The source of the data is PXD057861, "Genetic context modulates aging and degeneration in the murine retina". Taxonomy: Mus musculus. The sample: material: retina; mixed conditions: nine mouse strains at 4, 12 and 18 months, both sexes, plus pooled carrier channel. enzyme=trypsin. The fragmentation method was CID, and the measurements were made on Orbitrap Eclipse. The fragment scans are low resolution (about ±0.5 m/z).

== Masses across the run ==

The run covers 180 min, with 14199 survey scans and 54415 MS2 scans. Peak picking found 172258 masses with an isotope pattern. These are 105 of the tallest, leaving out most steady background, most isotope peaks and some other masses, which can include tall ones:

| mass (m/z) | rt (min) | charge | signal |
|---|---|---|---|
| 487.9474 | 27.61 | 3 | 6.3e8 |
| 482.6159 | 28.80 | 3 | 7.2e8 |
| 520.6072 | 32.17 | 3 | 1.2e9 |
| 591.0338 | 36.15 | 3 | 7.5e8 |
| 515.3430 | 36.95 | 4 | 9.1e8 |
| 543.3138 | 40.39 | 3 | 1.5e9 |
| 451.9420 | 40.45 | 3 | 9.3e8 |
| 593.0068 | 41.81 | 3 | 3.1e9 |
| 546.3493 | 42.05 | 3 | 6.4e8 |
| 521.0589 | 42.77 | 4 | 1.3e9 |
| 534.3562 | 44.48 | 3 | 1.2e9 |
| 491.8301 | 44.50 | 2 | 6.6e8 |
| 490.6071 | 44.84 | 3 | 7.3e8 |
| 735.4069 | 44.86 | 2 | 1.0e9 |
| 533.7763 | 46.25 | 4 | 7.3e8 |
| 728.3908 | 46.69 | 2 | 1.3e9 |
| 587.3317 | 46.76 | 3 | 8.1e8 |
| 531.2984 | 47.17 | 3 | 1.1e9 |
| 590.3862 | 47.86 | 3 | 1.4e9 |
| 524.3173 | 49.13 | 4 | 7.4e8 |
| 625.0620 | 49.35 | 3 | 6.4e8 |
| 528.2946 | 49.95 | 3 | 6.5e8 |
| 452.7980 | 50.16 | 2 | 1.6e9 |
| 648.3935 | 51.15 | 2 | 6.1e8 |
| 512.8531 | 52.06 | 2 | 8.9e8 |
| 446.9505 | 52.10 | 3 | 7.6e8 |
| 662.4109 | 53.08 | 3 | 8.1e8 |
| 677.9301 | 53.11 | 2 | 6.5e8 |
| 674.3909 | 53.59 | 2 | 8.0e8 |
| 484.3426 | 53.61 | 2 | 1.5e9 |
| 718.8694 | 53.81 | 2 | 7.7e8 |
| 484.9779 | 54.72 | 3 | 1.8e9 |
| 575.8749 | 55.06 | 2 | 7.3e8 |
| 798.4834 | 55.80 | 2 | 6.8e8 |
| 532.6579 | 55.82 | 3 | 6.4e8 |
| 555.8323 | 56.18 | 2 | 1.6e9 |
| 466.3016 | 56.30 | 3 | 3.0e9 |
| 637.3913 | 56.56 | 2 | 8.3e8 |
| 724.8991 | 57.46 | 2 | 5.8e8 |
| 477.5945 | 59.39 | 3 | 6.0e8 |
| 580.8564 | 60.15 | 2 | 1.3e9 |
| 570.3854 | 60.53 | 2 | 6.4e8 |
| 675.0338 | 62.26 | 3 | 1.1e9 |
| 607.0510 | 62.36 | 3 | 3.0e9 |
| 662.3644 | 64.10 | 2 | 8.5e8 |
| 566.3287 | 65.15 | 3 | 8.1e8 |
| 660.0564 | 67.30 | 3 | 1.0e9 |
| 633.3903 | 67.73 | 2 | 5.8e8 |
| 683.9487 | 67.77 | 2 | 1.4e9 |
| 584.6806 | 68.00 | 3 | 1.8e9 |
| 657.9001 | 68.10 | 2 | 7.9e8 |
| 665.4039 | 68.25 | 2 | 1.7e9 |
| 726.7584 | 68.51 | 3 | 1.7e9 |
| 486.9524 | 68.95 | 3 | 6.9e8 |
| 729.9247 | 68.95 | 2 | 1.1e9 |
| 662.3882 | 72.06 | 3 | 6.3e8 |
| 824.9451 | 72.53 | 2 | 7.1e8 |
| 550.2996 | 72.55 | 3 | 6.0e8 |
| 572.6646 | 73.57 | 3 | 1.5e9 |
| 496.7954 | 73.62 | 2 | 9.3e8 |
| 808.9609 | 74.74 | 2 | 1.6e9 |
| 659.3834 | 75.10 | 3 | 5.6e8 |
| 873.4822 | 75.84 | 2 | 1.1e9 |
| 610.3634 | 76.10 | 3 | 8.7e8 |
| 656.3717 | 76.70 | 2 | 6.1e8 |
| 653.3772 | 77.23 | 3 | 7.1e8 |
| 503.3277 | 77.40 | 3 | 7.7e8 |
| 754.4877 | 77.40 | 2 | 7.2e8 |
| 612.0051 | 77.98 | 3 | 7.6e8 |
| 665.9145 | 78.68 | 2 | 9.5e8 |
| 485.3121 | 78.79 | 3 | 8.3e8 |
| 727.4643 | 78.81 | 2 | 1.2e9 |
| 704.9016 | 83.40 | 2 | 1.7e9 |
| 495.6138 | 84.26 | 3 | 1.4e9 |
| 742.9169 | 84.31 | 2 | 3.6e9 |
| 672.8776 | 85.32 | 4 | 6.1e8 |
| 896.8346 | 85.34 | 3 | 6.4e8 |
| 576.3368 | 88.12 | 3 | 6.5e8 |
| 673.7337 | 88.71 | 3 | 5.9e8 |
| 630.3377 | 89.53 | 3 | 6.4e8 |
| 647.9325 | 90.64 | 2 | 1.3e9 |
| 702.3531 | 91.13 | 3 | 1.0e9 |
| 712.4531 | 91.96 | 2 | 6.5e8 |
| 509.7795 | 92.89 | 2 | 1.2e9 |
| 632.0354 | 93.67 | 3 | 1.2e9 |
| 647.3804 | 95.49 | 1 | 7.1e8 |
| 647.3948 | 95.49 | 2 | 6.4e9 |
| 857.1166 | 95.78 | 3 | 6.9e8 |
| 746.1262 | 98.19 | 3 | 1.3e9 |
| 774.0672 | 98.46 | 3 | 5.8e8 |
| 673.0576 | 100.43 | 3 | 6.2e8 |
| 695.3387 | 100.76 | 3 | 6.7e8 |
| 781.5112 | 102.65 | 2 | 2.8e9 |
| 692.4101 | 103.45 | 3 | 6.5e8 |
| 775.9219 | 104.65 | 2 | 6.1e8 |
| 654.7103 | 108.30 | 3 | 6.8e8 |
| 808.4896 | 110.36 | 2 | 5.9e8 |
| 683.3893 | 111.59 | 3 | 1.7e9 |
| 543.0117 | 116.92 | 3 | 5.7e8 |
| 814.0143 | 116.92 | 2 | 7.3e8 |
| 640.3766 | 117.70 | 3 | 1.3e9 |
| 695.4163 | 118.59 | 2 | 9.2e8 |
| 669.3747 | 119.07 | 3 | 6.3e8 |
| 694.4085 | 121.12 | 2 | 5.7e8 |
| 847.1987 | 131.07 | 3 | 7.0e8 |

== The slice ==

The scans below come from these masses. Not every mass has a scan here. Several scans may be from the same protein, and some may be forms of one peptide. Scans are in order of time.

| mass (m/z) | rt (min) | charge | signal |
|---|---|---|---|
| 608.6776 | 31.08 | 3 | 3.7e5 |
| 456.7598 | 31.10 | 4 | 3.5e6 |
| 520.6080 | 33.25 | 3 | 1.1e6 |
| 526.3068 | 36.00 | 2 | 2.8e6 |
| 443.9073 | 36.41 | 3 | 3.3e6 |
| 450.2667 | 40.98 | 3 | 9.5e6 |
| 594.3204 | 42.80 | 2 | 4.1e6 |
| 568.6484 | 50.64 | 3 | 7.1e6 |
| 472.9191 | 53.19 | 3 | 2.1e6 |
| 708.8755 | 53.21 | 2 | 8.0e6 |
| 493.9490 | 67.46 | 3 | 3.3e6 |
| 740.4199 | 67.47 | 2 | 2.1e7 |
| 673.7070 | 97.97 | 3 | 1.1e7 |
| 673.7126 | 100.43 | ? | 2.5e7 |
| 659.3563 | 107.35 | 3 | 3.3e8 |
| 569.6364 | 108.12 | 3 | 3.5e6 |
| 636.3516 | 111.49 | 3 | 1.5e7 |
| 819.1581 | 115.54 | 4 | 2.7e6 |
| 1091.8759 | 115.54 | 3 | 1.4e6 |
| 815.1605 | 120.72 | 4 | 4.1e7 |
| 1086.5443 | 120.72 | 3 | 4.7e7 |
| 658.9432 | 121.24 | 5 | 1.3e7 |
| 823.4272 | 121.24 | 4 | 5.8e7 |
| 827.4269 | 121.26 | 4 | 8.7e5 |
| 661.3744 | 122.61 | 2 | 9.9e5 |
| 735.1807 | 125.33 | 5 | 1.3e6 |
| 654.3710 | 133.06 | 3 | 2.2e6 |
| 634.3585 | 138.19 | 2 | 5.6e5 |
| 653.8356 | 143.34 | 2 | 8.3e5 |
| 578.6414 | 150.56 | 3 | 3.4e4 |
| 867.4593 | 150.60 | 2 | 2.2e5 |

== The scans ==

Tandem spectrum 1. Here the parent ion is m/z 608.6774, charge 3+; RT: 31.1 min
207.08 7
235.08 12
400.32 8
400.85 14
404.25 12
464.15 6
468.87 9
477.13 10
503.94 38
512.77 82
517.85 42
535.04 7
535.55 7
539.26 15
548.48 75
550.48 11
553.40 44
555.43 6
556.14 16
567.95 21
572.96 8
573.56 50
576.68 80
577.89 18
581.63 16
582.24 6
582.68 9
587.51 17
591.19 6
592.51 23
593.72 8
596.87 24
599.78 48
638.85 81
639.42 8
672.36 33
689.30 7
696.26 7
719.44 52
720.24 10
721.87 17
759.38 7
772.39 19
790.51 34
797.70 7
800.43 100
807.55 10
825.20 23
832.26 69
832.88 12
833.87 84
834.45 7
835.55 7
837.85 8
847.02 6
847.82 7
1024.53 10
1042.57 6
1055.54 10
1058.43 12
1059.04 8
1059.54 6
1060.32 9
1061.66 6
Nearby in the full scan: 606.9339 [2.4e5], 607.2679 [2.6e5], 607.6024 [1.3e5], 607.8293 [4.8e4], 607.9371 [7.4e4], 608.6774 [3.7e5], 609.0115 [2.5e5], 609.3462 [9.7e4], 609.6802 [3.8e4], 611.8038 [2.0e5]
First choice: [+304.2071]-VMHQPHAGNPK[+304.2071]
Confidence in the match: 99%
From: Alpha-crystallin A chain (Cryaa, P24622)
Fragment ions: 400.85 -> b4²⁺, 404.25 -> b1, 464.15 -> y6²⁺, 512.77 -> y7²⁺, 517.85 -> b6²⁺, 548.48 -> y2, 553.40 -> b7²⁺, 572.96 -> b8-H2O²⁺, 576.68 -> y8²⁺, 581.63 -> b8²⁺, 638.85 -> b9²⁺, 672.36 -> b3, 719.44 -> y4, 790.51 -> y5, 800.43 -> b4, 1024.53 -> y7

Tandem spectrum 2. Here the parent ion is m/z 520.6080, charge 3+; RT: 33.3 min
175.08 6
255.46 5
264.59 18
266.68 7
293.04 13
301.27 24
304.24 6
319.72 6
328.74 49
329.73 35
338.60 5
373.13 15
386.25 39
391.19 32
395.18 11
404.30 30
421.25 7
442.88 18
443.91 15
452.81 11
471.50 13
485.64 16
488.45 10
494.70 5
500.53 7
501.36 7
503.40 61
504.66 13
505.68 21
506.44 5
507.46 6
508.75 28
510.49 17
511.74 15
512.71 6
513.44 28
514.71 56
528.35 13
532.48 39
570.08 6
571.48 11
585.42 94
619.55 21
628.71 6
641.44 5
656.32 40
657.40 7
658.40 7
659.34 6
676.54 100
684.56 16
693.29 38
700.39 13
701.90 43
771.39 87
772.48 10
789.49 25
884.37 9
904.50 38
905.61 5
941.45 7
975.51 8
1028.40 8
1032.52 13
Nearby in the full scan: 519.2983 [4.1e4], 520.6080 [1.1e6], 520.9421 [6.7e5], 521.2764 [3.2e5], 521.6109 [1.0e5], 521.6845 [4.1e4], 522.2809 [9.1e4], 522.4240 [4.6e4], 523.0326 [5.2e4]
First choice: [+304.2071]-VQSGLDAGHSER
Confidence in the match: 99%
From: Alpha-crystallin A chain (Cryaa, P24622)
Fragment ions: 175.08 -> y1, 264.59 -> y4²⁺, 304.24 -> y2, 319.72 -> y6-H2O²⁺, 328.74 -> y6²⁺, 373.13 -> y3-H2O, 386.25 -> y7²⁺, 391.19 -> y3, 404.30 -> b1, 442.88 -> y8²⁺, 452.81 -> b6²⁺, 471.50 -> y9²⁺, 488.45 -> b7²⁺, 528.35 -> y4, 532.48 -> b2, 585.42 -> b9²⁺ or y5, 628.71 -> b10²⁺, 656.32 -> y6, 657.40 -> y6 M+1, 676.54 -> b4, 684.56 -> b11-H2O²⁺, 693.29 -> b11²⁺, 771.39 -> y7, 789.49 -> b5, 884.37 -> y8, 904.50 -> b6, 905.61 -> b6 M+1, 941.45 -> y9, 975.51 -> b7, 1028.40 -> y10, 1032.52 -> b8

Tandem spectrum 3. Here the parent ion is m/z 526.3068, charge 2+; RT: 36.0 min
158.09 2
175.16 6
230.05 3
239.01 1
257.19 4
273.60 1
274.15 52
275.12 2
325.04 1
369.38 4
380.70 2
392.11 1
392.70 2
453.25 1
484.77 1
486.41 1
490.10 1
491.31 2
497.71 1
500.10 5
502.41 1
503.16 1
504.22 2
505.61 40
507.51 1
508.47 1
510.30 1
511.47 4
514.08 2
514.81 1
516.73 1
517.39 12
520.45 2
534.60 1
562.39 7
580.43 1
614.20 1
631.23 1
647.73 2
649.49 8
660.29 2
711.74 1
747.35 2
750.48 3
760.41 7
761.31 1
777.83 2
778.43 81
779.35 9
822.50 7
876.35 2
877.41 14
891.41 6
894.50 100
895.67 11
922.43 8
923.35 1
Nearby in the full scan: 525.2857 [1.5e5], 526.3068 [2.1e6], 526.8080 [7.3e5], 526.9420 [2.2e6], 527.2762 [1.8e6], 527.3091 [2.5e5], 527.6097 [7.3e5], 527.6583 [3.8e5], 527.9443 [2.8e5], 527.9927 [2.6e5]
First choice: [+304.2071]-SGISEVR
Confidence in the match: 95%
From: a variant or close relative of Alpha-crystallin A chain (Cryaa, P24622)
Fragment ions: 175.16 -> y1, 257.19 -> y2-NH3, 274.15 -> y2, 517.39 -> precursor-H2O²⁺, 562.39 -> b3, 649.49 -> b4, 660.29 -> y6, 750.48 -> a5, 760.41 -> b5-H2O, 761.31 -> b5-H2O M+1, 778.43 -> b5, 779.35 -> b5 M+1, 877.41 -> b6

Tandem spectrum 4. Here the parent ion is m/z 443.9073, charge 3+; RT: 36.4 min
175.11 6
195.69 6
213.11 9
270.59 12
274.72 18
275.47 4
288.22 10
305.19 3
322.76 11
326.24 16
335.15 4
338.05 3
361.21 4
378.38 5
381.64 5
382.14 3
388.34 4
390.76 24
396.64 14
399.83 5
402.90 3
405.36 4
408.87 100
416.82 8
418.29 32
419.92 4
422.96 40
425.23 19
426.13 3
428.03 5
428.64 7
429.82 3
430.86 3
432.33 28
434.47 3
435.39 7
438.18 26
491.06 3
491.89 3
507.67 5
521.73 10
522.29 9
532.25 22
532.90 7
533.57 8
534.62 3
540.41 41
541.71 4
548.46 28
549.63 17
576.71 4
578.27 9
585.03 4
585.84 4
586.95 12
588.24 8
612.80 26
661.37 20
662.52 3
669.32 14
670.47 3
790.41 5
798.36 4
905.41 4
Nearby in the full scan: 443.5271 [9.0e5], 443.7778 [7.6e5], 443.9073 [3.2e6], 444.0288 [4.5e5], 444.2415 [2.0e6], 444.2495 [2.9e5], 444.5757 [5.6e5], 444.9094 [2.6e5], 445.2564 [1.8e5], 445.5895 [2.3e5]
First choice: [+304.2071]-INEEDHLR
Confidence in the match: 99%
From: Creatine kinase B-type (Ckb, Q04447)
Fragment ions: 175.11 -> y1, 213.11 -> y3²⁺, 270.59 -> y4²⁺, 288.22 -> y2, 326.24 -> y5-H2O²⁺, 335.15 -> y5²⁺, 390.76 -> y6-H2O²⁺, 399.83 -> y6²⁺, 418.29 -> b1, 425.23 -> y3, 426.13 -> y3 M+1, 438.18 -> precursor-H2O³⁺, 521.73 -> b6²⁺, 532.25 -> b2, 540.41 -> y4, 578.27 -> b7²⁺, 661.37 -> b3, 662.52 -> b3 M+1, 669.32 -> y5, 670.47 -> y5 M+1, 790.41 -> b4, 798.36 -> y6, 905.41 -> b5

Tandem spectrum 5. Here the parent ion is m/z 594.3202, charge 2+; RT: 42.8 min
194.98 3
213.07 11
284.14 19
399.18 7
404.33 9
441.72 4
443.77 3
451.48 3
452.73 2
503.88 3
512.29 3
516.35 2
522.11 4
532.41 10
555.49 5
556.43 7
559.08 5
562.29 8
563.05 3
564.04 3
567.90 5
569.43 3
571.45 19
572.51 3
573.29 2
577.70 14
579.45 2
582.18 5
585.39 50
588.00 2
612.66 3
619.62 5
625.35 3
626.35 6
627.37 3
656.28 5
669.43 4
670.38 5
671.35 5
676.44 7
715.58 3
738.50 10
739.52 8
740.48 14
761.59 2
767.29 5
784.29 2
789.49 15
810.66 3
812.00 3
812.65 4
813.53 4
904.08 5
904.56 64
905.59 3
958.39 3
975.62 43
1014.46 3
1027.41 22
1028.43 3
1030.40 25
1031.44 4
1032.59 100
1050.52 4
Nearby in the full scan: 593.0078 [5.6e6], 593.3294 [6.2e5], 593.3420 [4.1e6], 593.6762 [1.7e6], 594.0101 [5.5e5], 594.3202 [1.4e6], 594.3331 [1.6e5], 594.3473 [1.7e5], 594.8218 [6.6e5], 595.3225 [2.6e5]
Against scan 2, the neutral mass is about 372.18 Da lighter. The peaks in common include scan 2's b1, b2, b4, b5, b6, b7 and b8. Shifted by that mass: that scan's y6 to 284.14 (y3 here), y7 to 399.18 (y4 here), y8 to 512.29 (y5 here), y10 to 656.28 (y7 here).
First choice: [+304.2071]-VQSGLDAGH
Confidence in the match: 99%
From: Alpha-crystallin A chain (Cryaa, P24622)
Fragment ions: 213.07 -> y2, 284.14 -> y3, 399.18 -> y4, 404.33 -> b1, 512.29 -> y5, 532.41 -> b2, 585.39 -> precursor-H2O²⁺, 656.28 -> y7, 676.44 -> b4, 784.29 -> y8, 789.49 -> b5, 904.56 -> b6, 905.59 -> b6 M+1, 975.62 -> b7, 1032.59 -> b8

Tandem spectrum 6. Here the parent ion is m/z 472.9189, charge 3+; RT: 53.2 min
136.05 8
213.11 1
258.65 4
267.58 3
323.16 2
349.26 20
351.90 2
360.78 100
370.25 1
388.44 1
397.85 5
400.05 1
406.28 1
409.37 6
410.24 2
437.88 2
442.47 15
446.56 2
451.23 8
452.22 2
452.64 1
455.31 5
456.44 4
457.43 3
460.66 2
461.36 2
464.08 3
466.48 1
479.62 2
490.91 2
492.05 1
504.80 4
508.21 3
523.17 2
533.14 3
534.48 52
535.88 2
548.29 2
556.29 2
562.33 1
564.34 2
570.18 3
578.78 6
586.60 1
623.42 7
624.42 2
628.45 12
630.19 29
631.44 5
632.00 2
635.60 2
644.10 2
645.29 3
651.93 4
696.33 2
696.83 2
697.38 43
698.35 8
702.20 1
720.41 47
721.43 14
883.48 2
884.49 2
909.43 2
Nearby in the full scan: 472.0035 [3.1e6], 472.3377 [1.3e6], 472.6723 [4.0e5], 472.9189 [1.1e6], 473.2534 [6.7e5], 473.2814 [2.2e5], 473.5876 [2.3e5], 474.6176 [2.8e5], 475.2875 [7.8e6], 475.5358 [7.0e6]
First choice: [+304.2071]-TQYPDVYAR
Confidence in the match: 99%
From: Cone-rod homeobox protein (Crx, O54751)
Fragment ions: 136.05 -> immonium Y, 349.26 -> b3²⁺, 360.78 -> y6²⁺, 397.85 -> b4²⁺, 409.37 -> y3, 410.24 -> y3 M+1, 442.47 -> y7²⁺, 455.31 -> b5²⁺, 504.80 -> b6²⁺, 508.21 -> y4, 534.48 -> b2, 623.42 -> y5, 624.42 -> y5 M+1, 697.38 -> b3, 698.35 -> b3 M+1, 720.41 -> y6, 721.43 -> y6 M+1

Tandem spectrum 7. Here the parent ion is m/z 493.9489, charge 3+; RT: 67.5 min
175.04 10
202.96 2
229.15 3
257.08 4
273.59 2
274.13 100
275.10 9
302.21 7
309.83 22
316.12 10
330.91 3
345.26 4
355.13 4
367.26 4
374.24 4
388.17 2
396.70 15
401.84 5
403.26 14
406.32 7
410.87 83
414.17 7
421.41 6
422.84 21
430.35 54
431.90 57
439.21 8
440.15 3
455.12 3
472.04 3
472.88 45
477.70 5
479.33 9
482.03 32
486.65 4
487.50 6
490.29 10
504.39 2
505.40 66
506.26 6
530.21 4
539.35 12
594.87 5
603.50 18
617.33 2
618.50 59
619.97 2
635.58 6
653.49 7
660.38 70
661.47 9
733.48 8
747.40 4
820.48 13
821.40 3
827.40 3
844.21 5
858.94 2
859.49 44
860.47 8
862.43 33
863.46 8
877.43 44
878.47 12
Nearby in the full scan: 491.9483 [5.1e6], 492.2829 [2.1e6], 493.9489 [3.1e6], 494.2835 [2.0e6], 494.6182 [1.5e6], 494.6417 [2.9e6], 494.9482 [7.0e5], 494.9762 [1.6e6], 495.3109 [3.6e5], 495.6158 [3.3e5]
Relative to scan 3, the neutral mass is about 428.23 Da heavier. The peaks in common include scan 3's y1, y2 and y6.
First choice: [+304.2071]-TVLDSGISEVR
Confidence in the match: 99%
From: a variant or close relative of Alpha-crystallin A chain (Cryaa, P24622)
Fragment ions: 175.04 -> y1, 274.13 -> y2, 302.21 -> y5²⁺, 309.83 -> b3²⁺, 330.91 -> y6²⁺, 374.24 -> y7²⁺, 403.26 -> y3, 406.32 -> b1, 410.87 -> b5²⁺, 422.84 -> y8-H2O²⁺, 430.35 -> b6-H2O²⁺, 431.90 -> y8²⁺, 439.21 -> b6²⁺, 479.33 -> y9-H2O²⁺, 490.29 -> y4, 505.40 -> b2, 506.26 -> b2 M+1, 539.35 -> b8²⁺, 603.50 -> y5, 618.50 -> b3, 653.49 -> b10²⁺, 660.38 -> y6, 661.47 -> y6 M+1, 733.48 -> b4, 747.40 -> y7, 820.48 -> b5, 821.40 -> b5 M+1, 862.43 -> y8, 863.46 -> y8 M+1, 877.43 -> b6, 878.47 -> b6 M+1

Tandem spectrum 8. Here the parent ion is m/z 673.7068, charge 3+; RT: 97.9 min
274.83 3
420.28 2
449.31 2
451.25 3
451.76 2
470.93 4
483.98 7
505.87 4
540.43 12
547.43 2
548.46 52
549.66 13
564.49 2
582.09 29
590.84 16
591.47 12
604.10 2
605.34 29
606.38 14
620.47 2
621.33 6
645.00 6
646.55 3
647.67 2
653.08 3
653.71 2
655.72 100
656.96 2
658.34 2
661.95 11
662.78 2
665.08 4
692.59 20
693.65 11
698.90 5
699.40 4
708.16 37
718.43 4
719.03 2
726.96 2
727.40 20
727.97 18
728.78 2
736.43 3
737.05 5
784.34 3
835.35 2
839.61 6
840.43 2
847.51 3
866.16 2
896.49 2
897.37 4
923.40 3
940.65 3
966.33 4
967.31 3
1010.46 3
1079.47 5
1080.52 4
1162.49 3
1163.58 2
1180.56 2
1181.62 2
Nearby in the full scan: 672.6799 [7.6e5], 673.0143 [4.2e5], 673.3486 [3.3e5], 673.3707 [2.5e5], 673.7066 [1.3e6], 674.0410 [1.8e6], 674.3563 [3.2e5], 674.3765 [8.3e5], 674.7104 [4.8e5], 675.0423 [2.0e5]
First choice: [+304.2071]-SLSADGMLTFSGPK[+304.2071]
Confidence in the match: 99%
From: Alpha-crystallin A chain (Cryaa, P24622)
Fragment ions: 451.25 -> y1, 483.98 -> b7²⁺, 540.43 -> b8²⁺, 548.46 -> y2, 564.49 -> a3, 582.09 -> b9-H2O²⁺, 590.84 -> b9²⁺, 605.34 -> y3, 606.38 -> y3 M+1, 621.33 -> y9²⁺, 655.72 -> b10-H2O²⁺, 692.59 -> y4, 693.65 -> y4 M+1, 708.16 -> b11²⁺, 727.40 -> b12-H2O²⁺, 736.43 -> b12²⁺, 835.35 -> b6, 839.61 -> y5, 840.43 -> y5 M+1, 940.65 -> y6, 1079.47 -> b8, 1180.56 -> b9

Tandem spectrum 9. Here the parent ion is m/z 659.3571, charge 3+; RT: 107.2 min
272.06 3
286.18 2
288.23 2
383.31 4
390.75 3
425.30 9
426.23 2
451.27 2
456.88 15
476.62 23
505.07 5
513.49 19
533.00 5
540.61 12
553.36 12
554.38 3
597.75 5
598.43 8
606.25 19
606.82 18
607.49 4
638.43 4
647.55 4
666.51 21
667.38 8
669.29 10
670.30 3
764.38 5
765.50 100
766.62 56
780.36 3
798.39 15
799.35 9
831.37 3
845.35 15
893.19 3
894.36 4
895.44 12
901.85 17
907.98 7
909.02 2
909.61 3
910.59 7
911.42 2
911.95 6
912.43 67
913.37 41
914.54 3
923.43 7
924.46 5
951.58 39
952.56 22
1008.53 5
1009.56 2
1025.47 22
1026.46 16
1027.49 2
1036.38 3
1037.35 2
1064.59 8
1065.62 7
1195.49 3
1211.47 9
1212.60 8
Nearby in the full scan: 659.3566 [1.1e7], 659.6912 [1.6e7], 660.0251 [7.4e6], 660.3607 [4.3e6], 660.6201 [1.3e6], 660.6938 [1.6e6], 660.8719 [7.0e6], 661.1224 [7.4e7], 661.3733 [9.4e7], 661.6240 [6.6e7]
Against scan 4, the neutral mass is about 646.35 Da heavier. Recurring here: scan 4's y2, y3, y5 and y6. Moved by the same mass, divided by the ion's charge: that scan's b1 to 1064.59 (b6 here), b6²⁺ to 845.35 (b11²⁺ here), b7²⁺ to 901.85 (b12²⁺ here).
First choice: [+304.2071]-TFLVWINEEDHLR
Confidence in the match: 99%
From: Creatine kinase B-type (Ckb, Q04447)
Fragment ions: 288.23 -> y2, 425.30 -> y3, 426.23 -> y3 M+1, 456.88 -> y7²⁺, 513.49 -> y8²⁺, 533.00 -> b6²⁺, 553.36 -> b2, 554.38 -> b2 M+1, 606.25 -> y9²⁺, 638.43 -> a3, 666.51 -> b3, 667.38 -> b3 M+1, 669.29 -> y5, 670.30 -> y5 M+1, 765.50 -> b4, 766.62 -> b4 M+1, 780.36 -> y6-H2O, 798.39 -> y6, 799.35 -> y6 M+1, 845.35 -> b11²⁺, 895.44 -> y7-NH3, 901.85 -> b12²⁺, 912.43 -> y7, 913.37 -> y7 M+1, 951.58 -> b5, 952.56 -> b5 M+1, 1008.53 -> y8-NH3, 1009.56 -> y8-NH3 M+1, 1025.47 -> y8, 1026.46 -> y8 M+1, 1064.59 -> b6, 1211.47 -> y9, 1212.60 -> y9 M+1

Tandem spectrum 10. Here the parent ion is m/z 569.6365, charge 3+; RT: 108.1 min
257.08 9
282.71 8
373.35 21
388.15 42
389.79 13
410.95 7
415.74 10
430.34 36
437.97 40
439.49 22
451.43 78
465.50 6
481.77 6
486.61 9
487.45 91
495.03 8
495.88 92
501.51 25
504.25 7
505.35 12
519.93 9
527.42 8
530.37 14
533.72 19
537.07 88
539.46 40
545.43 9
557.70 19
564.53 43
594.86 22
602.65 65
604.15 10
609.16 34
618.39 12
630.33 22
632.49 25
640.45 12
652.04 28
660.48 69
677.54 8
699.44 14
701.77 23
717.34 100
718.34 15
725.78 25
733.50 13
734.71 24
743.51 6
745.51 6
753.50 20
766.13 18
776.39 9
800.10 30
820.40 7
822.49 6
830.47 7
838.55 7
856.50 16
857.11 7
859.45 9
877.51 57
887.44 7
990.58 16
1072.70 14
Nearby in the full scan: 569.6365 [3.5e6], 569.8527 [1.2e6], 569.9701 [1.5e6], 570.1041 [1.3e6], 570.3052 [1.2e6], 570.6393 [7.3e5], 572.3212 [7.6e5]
First choice: [+304.2071]-TVLDSGISELMTH
Confidence in the match: 99%
From: Alpha-crystallin A chain (Cryaa, P24622)
Fragment ions: 257.08 -> y2, 388.15 -> y3, 410.95 -> b5²⁺, 415.74 -> y7²⁺, 430.34 -> b6-H2O²⁺, 439.49 -> b6²⁺, 495.88 -> b7²⁺, 505.35 -> b2, 530.37 -> b8-H2O²⁺, 539.46 -> b8²⁺, 545.43 -> y10²⁺, 594.86 -> b9-H2O²⁺, 604.15 -> b9²⁺, 618.39 -> b3, 630.33 -> y5, 660.48 -> b10²⁺, 717.34 -> y6, 718.34 -> y6 M+1, 725.78 -> b11²⁺, 733.50 -> b4, 776.39 -> b12²⁺, 820.40 -> b5, 830.47 -> y7, 877.51 -> b6, 887.44 -> y8, 990.58 -> b7

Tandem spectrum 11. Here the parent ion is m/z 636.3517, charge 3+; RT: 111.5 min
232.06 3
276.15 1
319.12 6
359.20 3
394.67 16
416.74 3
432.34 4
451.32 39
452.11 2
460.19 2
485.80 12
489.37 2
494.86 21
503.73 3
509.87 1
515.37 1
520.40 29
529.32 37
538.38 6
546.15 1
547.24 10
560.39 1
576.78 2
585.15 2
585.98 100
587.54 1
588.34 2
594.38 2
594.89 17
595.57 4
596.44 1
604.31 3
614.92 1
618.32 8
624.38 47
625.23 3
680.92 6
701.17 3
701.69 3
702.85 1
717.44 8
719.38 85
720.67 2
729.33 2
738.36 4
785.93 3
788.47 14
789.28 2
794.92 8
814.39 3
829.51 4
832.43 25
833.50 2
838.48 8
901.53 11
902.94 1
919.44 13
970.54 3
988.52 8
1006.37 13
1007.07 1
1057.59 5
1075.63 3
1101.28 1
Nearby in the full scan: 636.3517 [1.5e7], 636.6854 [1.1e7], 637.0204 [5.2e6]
First choice: [+304.2071]-LAVEALSSLDGDLSGR
Confidence in the match: 99%
From: Creatine kinase B-type (Ckb, Q04447)
Fragment ions: 232.06 -> y2, 319.12 -> y3, 394.67 -> b5²⁺, 416.74 -> y8²⁺, 432.34 -> y4, 451.32 -> b6²⁺ or y9-H2O²⁺, 494.86 -> y10-H2O²⁺ or b7²⁺, 503.73 -> y10²⁺, 529.32 -> b8-H2O²⁺, 538.38 -> b8²⁺, 547.24 -> y5, 585.98 -> b9-H2O²⁺, 588.34 -> b3, 594.89 -> b9²⁺, 604.31 -> y6, 680.92 -> b11²⁺, 717.44 -> b4, 719.38 -> y7, 729.33 -> b12-H2O²⁺, 738.36 -> b12²⁺, 785.93 -> b13-H2O²⁺, 788.47 -> b5, 789.28 -> b5 M+1, 794.92 -> b13²⁺, 814.39 -> y8-H2O, 829.51 -> b14-H2O²⁺, 832.43 -> y8, 833.50 -> y8 M+1, 838.48 -> b14²⁺, 901.53 -> b6, 919.44 -> y9, 970.54 -> b7-H2O, 1006.37 -> y10, 1057.59 -> b8-H2O, 1075.63 -> b8

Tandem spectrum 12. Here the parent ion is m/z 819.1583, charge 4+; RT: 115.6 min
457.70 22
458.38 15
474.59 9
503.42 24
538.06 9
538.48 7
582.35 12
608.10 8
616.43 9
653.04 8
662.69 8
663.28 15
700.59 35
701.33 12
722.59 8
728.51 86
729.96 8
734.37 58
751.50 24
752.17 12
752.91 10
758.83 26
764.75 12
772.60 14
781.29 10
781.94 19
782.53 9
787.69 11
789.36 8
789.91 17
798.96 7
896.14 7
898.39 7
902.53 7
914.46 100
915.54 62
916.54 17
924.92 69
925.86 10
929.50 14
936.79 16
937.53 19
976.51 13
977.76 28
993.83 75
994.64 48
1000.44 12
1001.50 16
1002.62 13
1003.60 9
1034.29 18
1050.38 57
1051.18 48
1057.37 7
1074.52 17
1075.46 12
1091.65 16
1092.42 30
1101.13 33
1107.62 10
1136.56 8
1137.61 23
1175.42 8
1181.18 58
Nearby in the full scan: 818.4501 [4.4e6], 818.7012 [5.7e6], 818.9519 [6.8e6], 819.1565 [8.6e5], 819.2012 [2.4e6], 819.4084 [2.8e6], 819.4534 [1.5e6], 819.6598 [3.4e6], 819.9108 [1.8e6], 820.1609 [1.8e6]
First choice: [+304.2071]-NYEFM[+15.9949]WNPHLGYILTC[+57.0215]PSNLGTGLR
Confidence in the match: 90%
From: Creatine kinase B-type (Ckb, Q04447)
Fragment ions: 503.42 -> y5, 582.35 -> b2, 616.43 -> y6, 701.33 -> y13²⁺, 898.39 -> y23³⁺, 914.46 -> y9, 915.54 -> y9 M+1, 936.79 -> y17²⁺ or b12²⁺, 993.83 -> b13²⁺, 1050.38 -> b14²⁺, 1057.37 -> y10-NH3, 1074.52 -> y10, 1075.46 -> y10 M+1, 1091.65 -> b15-H2O²⁺, 1175.42 -> y11

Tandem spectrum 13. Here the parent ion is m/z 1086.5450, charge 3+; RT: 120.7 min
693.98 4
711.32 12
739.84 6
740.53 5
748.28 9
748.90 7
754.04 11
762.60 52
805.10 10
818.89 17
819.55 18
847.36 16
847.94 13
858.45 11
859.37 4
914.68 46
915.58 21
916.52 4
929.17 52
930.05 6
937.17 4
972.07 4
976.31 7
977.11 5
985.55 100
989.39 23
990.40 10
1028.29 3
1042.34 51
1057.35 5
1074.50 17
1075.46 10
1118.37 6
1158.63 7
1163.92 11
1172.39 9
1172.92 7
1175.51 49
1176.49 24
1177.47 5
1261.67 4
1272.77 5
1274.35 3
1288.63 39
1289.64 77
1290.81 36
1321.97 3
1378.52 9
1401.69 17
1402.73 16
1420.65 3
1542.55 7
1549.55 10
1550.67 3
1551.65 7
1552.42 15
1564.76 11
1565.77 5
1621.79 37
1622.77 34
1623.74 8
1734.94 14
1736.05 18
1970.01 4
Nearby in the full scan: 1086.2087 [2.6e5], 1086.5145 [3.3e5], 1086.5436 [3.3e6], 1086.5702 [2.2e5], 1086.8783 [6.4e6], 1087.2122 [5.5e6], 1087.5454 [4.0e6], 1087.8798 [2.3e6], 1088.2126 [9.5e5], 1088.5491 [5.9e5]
First choice: [+304.2071]-NYEFMWNPHLGYILTC[+57.0215]PSNLGTGLR
Confidence in the match: 99%
From: Creatine kinase B-type (Ckb, Q04447)
Fragment ions: 711.32 -> b3, 762.60 -> b9²⁺, 818.89 -> b10²⁺, 847.36 -> b11²⁺, 858.45 -> b4, 859.37 -> b4 M+1, 929.17 -> b12²⁺, 989.39 -> b5, 990.40 -> b5 M+1, 1042.34 -> y19²⁺ or b14²⁺, 1074.50 -> y10, 1075.46 -> y10 M+1, 1163.92 -> b16-H2O²⁺ or b16-NH3²⁺, 1172.39 -> b16²⁺, 1175.51 -> y11 or b6, 1274.35 -> y22²⁺, 1288.63 -> y12, 1289.64 -> b7, 1290.81 -> b7 M+1, 1378.52 -> b20²⁺, 1401.69 -> y13, 1402.73 -> y13 M+1, 1420.65 -> y24²⁺, 1564.76 -> y14, 1565.77 -> y14 M+1, 1621.79 -> y15, 1622.77 -> y15 M+1, 1734.94 -> y16, 1736.05 -> y16 M+1, 1970.01 -> b13

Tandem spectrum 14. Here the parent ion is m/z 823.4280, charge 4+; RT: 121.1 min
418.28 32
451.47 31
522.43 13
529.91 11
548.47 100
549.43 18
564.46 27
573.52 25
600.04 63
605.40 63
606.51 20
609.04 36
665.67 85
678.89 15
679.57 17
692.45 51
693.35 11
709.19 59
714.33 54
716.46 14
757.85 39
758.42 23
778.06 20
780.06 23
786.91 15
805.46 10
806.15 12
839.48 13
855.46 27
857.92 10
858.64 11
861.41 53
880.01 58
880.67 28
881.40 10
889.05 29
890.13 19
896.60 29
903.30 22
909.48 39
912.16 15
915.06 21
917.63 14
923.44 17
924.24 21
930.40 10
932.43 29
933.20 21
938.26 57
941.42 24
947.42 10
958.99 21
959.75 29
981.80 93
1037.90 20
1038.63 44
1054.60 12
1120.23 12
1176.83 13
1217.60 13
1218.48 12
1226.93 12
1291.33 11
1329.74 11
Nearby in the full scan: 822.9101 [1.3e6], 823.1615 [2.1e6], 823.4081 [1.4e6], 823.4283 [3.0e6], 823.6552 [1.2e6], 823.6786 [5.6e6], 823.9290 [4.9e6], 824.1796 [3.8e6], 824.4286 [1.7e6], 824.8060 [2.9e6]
Against scan 8, this peptide measures about 1271.58 Da heavier. Shared peaks include that scan's y1, y2, y3, y4 and y5. Moved by the same mass, divided by the ion's charge: that scan's b9²⁺ to 1226.93 (b21²⁺ here).
First choice: [+304.2071]-LPSNVDQSALSC[+57.0215]SLSADGMLTFSGPK[+304.2071]
Confidence in the match: 99%
From: Alpha-crystallin A chain (Cryaa, P24622)
Fragment ions: 418.28 -> b1, 451.47 -> y1, 548.47 -> y2, 549.43 -> y2 M+1, 605.40 -> y3, 606.51 -> y3 M+1, 609.04 -> b9²⁺, 678.89 -> y10²⁺, 692.45 -> y4, 693.35 -> y4 M+1, 714.33 -> y11²⁺, 716.46 -> b4, 757.85 -> y12²⁺, 839.48 -> y5, 857.92 -> y14²⁺, 880.01 -> b14-H2O²⁺, 889.05 -> b14²⁺, 932.43 -> b15²⁺, 938.26 -> y15²⁺, 958.99 -> b16-H2O²⁺, 981.80 -> y16²⁺, 1037.90 -> y17²⁺, 1217.60 -> b21-H2O²⁺, 1226.93 -> b21²⁺, 1291.33 -> b22-H2O²⁺, 1329.74 -> b10

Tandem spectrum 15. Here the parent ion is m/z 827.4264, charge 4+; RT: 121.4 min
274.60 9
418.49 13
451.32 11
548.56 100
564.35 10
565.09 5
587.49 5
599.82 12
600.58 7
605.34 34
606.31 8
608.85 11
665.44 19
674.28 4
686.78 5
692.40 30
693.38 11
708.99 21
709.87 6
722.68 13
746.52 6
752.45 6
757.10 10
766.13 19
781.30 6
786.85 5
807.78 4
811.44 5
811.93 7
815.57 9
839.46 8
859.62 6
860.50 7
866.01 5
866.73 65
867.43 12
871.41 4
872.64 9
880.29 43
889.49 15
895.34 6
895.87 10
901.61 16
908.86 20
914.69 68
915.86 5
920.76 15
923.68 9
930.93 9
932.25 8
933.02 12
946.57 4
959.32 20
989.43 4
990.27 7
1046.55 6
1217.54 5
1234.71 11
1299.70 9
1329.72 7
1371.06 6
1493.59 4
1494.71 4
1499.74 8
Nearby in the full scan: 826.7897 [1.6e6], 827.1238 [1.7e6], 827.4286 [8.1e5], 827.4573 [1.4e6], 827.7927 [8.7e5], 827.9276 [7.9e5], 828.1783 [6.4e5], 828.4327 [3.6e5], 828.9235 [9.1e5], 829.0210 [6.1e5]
Against scan 14, the neutral mass is about 15.99 Da heavier. The peaks in common include scan 14's b1, b9²⁺, b10, y1, y2, y3, y4 and y5. Shifted by that mass, divided by the ion's charge: scan 14's b21²⁺ to 1234.71, y10²⁺ to 686.78, y11²⁺ to 722.68, y12²⁺ to 766.13, y14²⁺ to 866.01.
First choice: [+304.2071]-LPSNVDQSALSC[+57.0215]SLSADGM[+15.9949]LTFSGPK[+304.2071]
Confidence in the match: 99%
From: Alpha-crystallin A chain (Cryaa, P24622)
Fragment ions: 274.60 -> y2²⁺, 418.49 -> b1, 451.32 -> y1, 548.56 -> y2, 587.49 -> y3-H2O, 605.34 -> y3, 606.31 -> y3 M+1, 608.85 -> b9²⁺, 665.44 -> b10²⁺, 674.28 -> y4-H2O, 686.78 -> y10²⁺, 692.40 -> y4, 693.38 -> y4 M+1, 708.99 -> b11²⁺, 722.68 -> y11²⁺, 766.13 -> y12²⁺, 815.57 -> b5, 839.46 -> y5, 866.01 -> y14²⁺, 880.29 -> b14-H2O²⁺, 923.68 -> b15-H2O²⁺ or y6-NH3, 959.32 -> b16-H2O²⁺, 989.43 -> y16²⁺, 1234.71 -> b21²⁺, 1329.72 -> b10

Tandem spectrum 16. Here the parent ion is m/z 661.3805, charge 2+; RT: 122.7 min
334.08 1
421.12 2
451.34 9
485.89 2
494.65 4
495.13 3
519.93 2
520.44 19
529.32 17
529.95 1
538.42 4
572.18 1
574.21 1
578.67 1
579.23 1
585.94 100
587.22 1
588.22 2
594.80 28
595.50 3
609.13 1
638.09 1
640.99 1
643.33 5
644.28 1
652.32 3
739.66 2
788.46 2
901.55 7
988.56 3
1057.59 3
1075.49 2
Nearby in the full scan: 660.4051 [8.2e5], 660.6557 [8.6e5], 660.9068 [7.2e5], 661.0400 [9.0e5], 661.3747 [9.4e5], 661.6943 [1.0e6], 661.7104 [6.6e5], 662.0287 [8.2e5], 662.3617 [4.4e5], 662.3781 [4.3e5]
Relative to scan 11, this peptide measures about 585.29 Da lighter. Shared peaks include that scan's b5 and b6. Moved by the same mass: that scan's y9 to 334.08 (y3 here), y10 to 421.12 (y4 here).
First choice: [+304.2071]-LAVEALSSLD
Confidence in the match: 90%
From: Creatine kinase B-type (Ckb, Q04447)
Fragment ions: 334.08 -> y3, 421.12 -> y4, 652.32 -> precursor-H2O²⁺, 788.46 -> b5, 901.55 -> b6, 988.56 -> b7, 1057.59 -> b8-H2O

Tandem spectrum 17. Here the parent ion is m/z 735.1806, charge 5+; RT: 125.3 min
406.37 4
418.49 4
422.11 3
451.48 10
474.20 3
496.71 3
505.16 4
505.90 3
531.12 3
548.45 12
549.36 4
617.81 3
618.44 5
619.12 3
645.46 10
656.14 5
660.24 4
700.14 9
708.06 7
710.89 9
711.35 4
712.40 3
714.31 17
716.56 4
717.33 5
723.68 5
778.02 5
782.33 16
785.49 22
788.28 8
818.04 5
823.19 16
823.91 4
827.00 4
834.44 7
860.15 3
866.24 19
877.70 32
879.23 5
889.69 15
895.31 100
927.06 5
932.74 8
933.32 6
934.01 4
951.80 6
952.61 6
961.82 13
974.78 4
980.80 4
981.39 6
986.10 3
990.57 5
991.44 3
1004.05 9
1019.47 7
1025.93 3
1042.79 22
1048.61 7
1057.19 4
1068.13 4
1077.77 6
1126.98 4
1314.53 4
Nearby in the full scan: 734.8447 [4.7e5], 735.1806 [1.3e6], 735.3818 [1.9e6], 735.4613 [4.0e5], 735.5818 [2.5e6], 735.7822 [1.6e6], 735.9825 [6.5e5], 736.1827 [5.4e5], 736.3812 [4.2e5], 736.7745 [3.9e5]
First choice: [+304.2071]-TVLDSGISELMTHMWFVMHQPHAGNPK[+304.2071]
Confidence in the match: 99%
From: Alpha-crystallin A chain (Cryaa, P24622)
Fragment ions: 406.37 -> b1, 451.48 -> y1, 548.45 -> y2, 549.36 -> y2 M+1, 645.46 -> y9²⁺ or y3-NH3, 710.89 -> y10²⁺, 785.49 -> y17³⁺, 823.19 -> y18³⁺, 866.24 -> y19³⁺, 877.70 -> b6, 932.74 -> y21³⁺, 961.82 -> b22³⁺, 990.57 -> b7, 991.44 -> b7 M+1, 1077.77 -> b8

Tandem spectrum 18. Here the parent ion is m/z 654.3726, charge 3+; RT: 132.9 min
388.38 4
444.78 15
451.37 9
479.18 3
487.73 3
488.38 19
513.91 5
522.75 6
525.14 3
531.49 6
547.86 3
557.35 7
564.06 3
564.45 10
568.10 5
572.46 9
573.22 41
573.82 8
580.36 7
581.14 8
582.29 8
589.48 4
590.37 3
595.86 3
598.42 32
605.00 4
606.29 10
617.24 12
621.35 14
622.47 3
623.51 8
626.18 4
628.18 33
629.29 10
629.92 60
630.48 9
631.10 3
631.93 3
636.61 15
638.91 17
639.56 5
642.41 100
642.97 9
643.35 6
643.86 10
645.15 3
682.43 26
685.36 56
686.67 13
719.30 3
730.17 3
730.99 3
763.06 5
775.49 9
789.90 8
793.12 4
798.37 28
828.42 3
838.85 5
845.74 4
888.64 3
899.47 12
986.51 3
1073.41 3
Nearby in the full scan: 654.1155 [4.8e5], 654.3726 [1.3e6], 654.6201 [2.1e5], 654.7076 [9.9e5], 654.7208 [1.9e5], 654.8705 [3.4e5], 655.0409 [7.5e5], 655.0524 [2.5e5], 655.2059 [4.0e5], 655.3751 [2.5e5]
First choice: [+304.2071]-LLPFLSSTISPYYR
Confidence in the match: 99%
From: Alpha-crystallin A chain (Cryaa, P24622)
Fragment ions: 444.78 -> b5²⁺, 488.38 -> b6²⁺, 531.49 -> b2, 573.22 -> b8-H2O²⁺, 598.42 -> y4, 629.92 -> b9-H2O²⁺, 638.91 -> b9²⁺, 682.43 -> b10²⁺, 685.36 -> y5, 730.99 -> b11²⁺, 775.49 -> b4, 798.37 -> y6, 888.64 -> b5, 899.47 -> y7, 986.51 -> y8

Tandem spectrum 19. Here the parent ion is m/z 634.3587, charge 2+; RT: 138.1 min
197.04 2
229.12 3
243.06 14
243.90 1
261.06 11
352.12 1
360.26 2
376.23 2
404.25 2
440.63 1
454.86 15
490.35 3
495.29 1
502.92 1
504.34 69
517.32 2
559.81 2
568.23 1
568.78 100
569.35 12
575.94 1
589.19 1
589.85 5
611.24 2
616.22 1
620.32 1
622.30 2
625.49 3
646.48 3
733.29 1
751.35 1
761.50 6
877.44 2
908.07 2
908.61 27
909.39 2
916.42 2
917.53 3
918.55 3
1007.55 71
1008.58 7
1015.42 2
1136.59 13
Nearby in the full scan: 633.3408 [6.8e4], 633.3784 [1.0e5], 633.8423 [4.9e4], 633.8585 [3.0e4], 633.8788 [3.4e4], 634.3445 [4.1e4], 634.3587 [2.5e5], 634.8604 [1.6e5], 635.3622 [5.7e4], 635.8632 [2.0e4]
First choice: [+304.2071]-VLEDFVEI
Confidence in the match: 99%
From: Alpha-crystallin A chain (Cryaa, P24622)
Fragment ions: 243.06 -> y2-H2O, 261.06 -> y2, 360.26 -> y3, 376.23 -> a1, 625.49 -> precursor-H2O²⁺, 646.48 -> b3, 761.50 -> b4, 908.61 -> b5, 1007.55 -> b6, 1008.58 -> b6 M+1, 1136.59 -> b7

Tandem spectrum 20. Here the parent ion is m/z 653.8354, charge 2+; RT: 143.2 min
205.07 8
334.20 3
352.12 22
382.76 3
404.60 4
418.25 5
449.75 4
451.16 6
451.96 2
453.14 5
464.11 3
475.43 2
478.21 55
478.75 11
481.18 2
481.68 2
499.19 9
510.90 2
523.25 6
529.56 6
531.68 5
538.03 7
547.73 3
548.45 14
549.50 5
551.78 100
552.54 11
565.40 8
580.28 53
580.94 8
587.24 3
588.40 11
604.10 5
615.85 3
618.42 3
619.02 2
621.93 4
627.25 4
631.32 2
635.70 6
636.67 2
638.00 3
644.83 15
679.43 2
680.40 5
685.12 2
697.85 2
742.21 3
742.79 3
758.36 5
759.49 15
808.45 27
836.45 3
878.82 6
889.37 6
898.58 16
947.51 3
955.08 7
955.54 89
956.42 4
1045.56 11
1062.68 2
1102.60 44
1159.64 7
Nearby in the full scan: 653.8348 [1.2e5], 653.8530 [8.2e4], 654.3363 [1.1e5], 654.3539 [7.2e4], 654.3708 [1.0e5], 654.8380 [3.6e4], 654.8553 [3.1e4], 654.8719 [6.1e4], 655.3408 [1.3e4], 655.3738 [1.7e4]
First choice: [+304.2071]-LFDQFFGE
Confidence in the match: 99%
From: Alpha-crystallin A chain (Cryaa, P24622) (or a close relative)
Fragment ions: 205.07 -> y2, 334.20 -> y3-H2O, 352.12 -> y3, 418.25 -> b1, 481.18 -> y4-H2O, 499.19 -> y4, 565.40 -> b2, 627.25 -> y5, 644.83 -> precursor-H2O²⁺, 680.40 -> b3, 742.21 -> y6, 808.45 -> b4, 889.37 -> y7, 955.54 -> b5, 956.42 -> b5 M+1, 1102.60 -> b6, 1159.64 -> b7

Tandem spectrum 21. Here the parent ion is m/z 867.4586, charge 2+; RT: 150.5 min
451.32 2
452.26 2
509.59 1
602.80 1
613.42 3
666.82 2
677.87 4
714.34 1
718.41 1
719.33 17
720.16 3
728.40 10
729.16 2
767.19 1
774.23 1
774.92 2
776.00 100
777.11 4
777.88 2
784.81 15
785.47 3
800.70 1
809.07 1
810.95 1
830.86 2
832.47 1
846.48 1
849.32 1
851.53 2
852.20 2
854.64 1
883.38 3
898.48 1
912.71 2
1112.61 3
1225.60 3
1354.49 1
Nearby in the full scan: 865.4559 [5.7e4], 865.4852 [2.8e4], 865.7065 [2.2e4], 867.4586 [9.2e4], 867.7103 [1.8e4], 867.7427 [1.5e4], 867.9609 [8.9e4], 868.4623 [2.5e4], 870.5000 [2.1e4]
First choice: [+304.2071]-FC[+57.0215]TGLTQIETLF
Confidence in the match: 90%
From: Creatine kinase B-type (Ckb, Q04447)
Fragment ions: 851.53 -> y7, 883.38 -> b5, 1112.61 -> b7, 1225.60 -> b8

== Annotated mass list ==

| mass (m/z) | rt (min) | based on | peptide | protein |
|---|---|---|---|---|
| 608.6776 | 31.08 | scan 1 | [+304.2071]-VMHQPHAGNPK[+304.2071] | Cryaa |
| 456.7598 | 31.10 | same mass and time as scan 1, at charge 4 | [+304.2071]-VMHQPHAGNPK[+304.2071] | Cryaa |
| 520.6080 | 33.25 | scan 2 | [+304.2071]-VQSGLDAGHSER | Cryaa |
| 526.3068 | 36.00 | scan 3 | [+304.2071]-SGISEVR | a variant or close relative of Cryaa |
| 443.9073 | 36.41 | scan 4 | [+304.2071]-INEEDHLR | Ckb |
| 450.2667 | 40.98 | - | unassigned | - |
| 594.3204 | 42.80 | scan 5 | [+304.2071]-VQSGLDAGH | Cryaa |
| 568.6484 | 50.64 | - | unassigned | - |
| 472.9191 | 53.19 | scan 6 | [+304.2071]-TQYPDVYAR | Crx |
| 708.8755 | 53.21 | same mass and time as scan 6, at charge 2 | [+304.2071]-TQYPDVYAR | Crx |
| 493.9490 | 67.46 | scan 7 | [+304.2071]-TVLDSGISEVR | a variant or close relative of Cryaa |
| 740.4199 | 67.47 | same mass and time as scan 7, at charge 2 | [+304.2071]-TVLDSGISEVR | a variant or close relative of Cryaa |
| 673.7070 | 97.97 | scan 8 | [+304.2071]-SLSADGMLTFSGPK[+304.2071] | Cryaa |
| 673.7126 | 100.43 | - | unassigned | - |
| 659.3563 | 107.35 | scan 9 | [+304.2071]-TFLVWINEEDHLR | Ckb |
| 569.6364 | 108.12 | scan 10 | [+304.2071]-TVLDSGISELMTH | Cryaa |
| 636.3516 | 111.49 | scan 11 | [+304.2071]-LAVEALSSLDGDLSGR | Ckb |
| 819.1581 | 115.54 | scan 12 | [+304.2071]-NYEFM[+15.9949]WNPHLGYILTC[+57.0215]PSNLGTGLR | Ckb |
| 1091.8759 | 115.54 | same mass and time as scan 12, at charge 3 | [+304.2071]-NYEFM[+15.9949]WNPHLGYILTC[+57.0215]PSNLGTGLR | Ckb |
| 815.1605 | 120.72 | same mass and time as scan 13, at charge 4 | [+304.2071]-NYEFMWNPHLGYILTC[+57.0215]PSNLGTGLR | Ckb |
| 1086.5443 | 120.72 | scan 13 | [+304.2071]-NYEFMWNPHLGYILTC[+57.0215]PSNLGTGLR | Ckb |
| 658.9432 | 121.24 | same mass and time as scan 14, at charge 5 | [+304.2071]-LPSNVDQSALSC[+57.0215]SLSADGMLTFSGPK[+304.2071] | Cryaa |
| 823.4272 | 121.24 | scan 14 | [+304.2071]-LPSNVDQSALSC[+57.0215]SLSADGMLTFSGPK[+304.2071] | Cryaa |
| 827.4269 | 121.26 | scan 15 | [+304.2071]-LPSNVDQSALSC[+57.0215]SLSADGM[+15.9949]LTFSGPK[+304.2071] | Cryaa |
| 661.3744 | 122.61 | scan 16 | [+304.2071]-LAVEALSSLD | Ckb |
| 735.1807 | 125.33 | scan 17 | [+304.2071]-TVLDSGISELMTHMWFVMHQPHAGNPK[+304.2071] | Cryaa |
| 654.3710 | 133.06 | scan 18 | [+304.2071]-LLPFLSSTISPYYR | Cryaa |
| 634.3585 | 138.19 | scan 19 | [+304.2071]-VLEDFVEI | Cryaa |
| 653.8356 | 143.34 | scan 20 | [+304.2071]-LFDQFFGE | Cryaa (or a close relative) |
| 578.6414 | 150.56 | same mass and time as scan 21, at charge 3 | [+304.2071]-FC[+57.0215]TGLTQIETLF | Ckb |
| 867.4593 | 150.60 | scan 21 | [+304.2071]-FC[+57.0215]TGLTQIETLF | Ckb |

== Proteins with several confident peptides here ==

- Scans 1, 2, 3, 5, 7, 8, 10, 14, 15, 17, 18, 19 and 20: 12 peptides of Alpha-crystallin A chain (Cryaa, P24622) or of its close relatives.
- Scans 4, 9, 11, 12, 13, 16 and 21: 6 peptides of Creatine kinase B-type (Ckb, Q04447). These scans cover residues 157-172, 224-236, 253-264 and 268-292 of its 381 residues.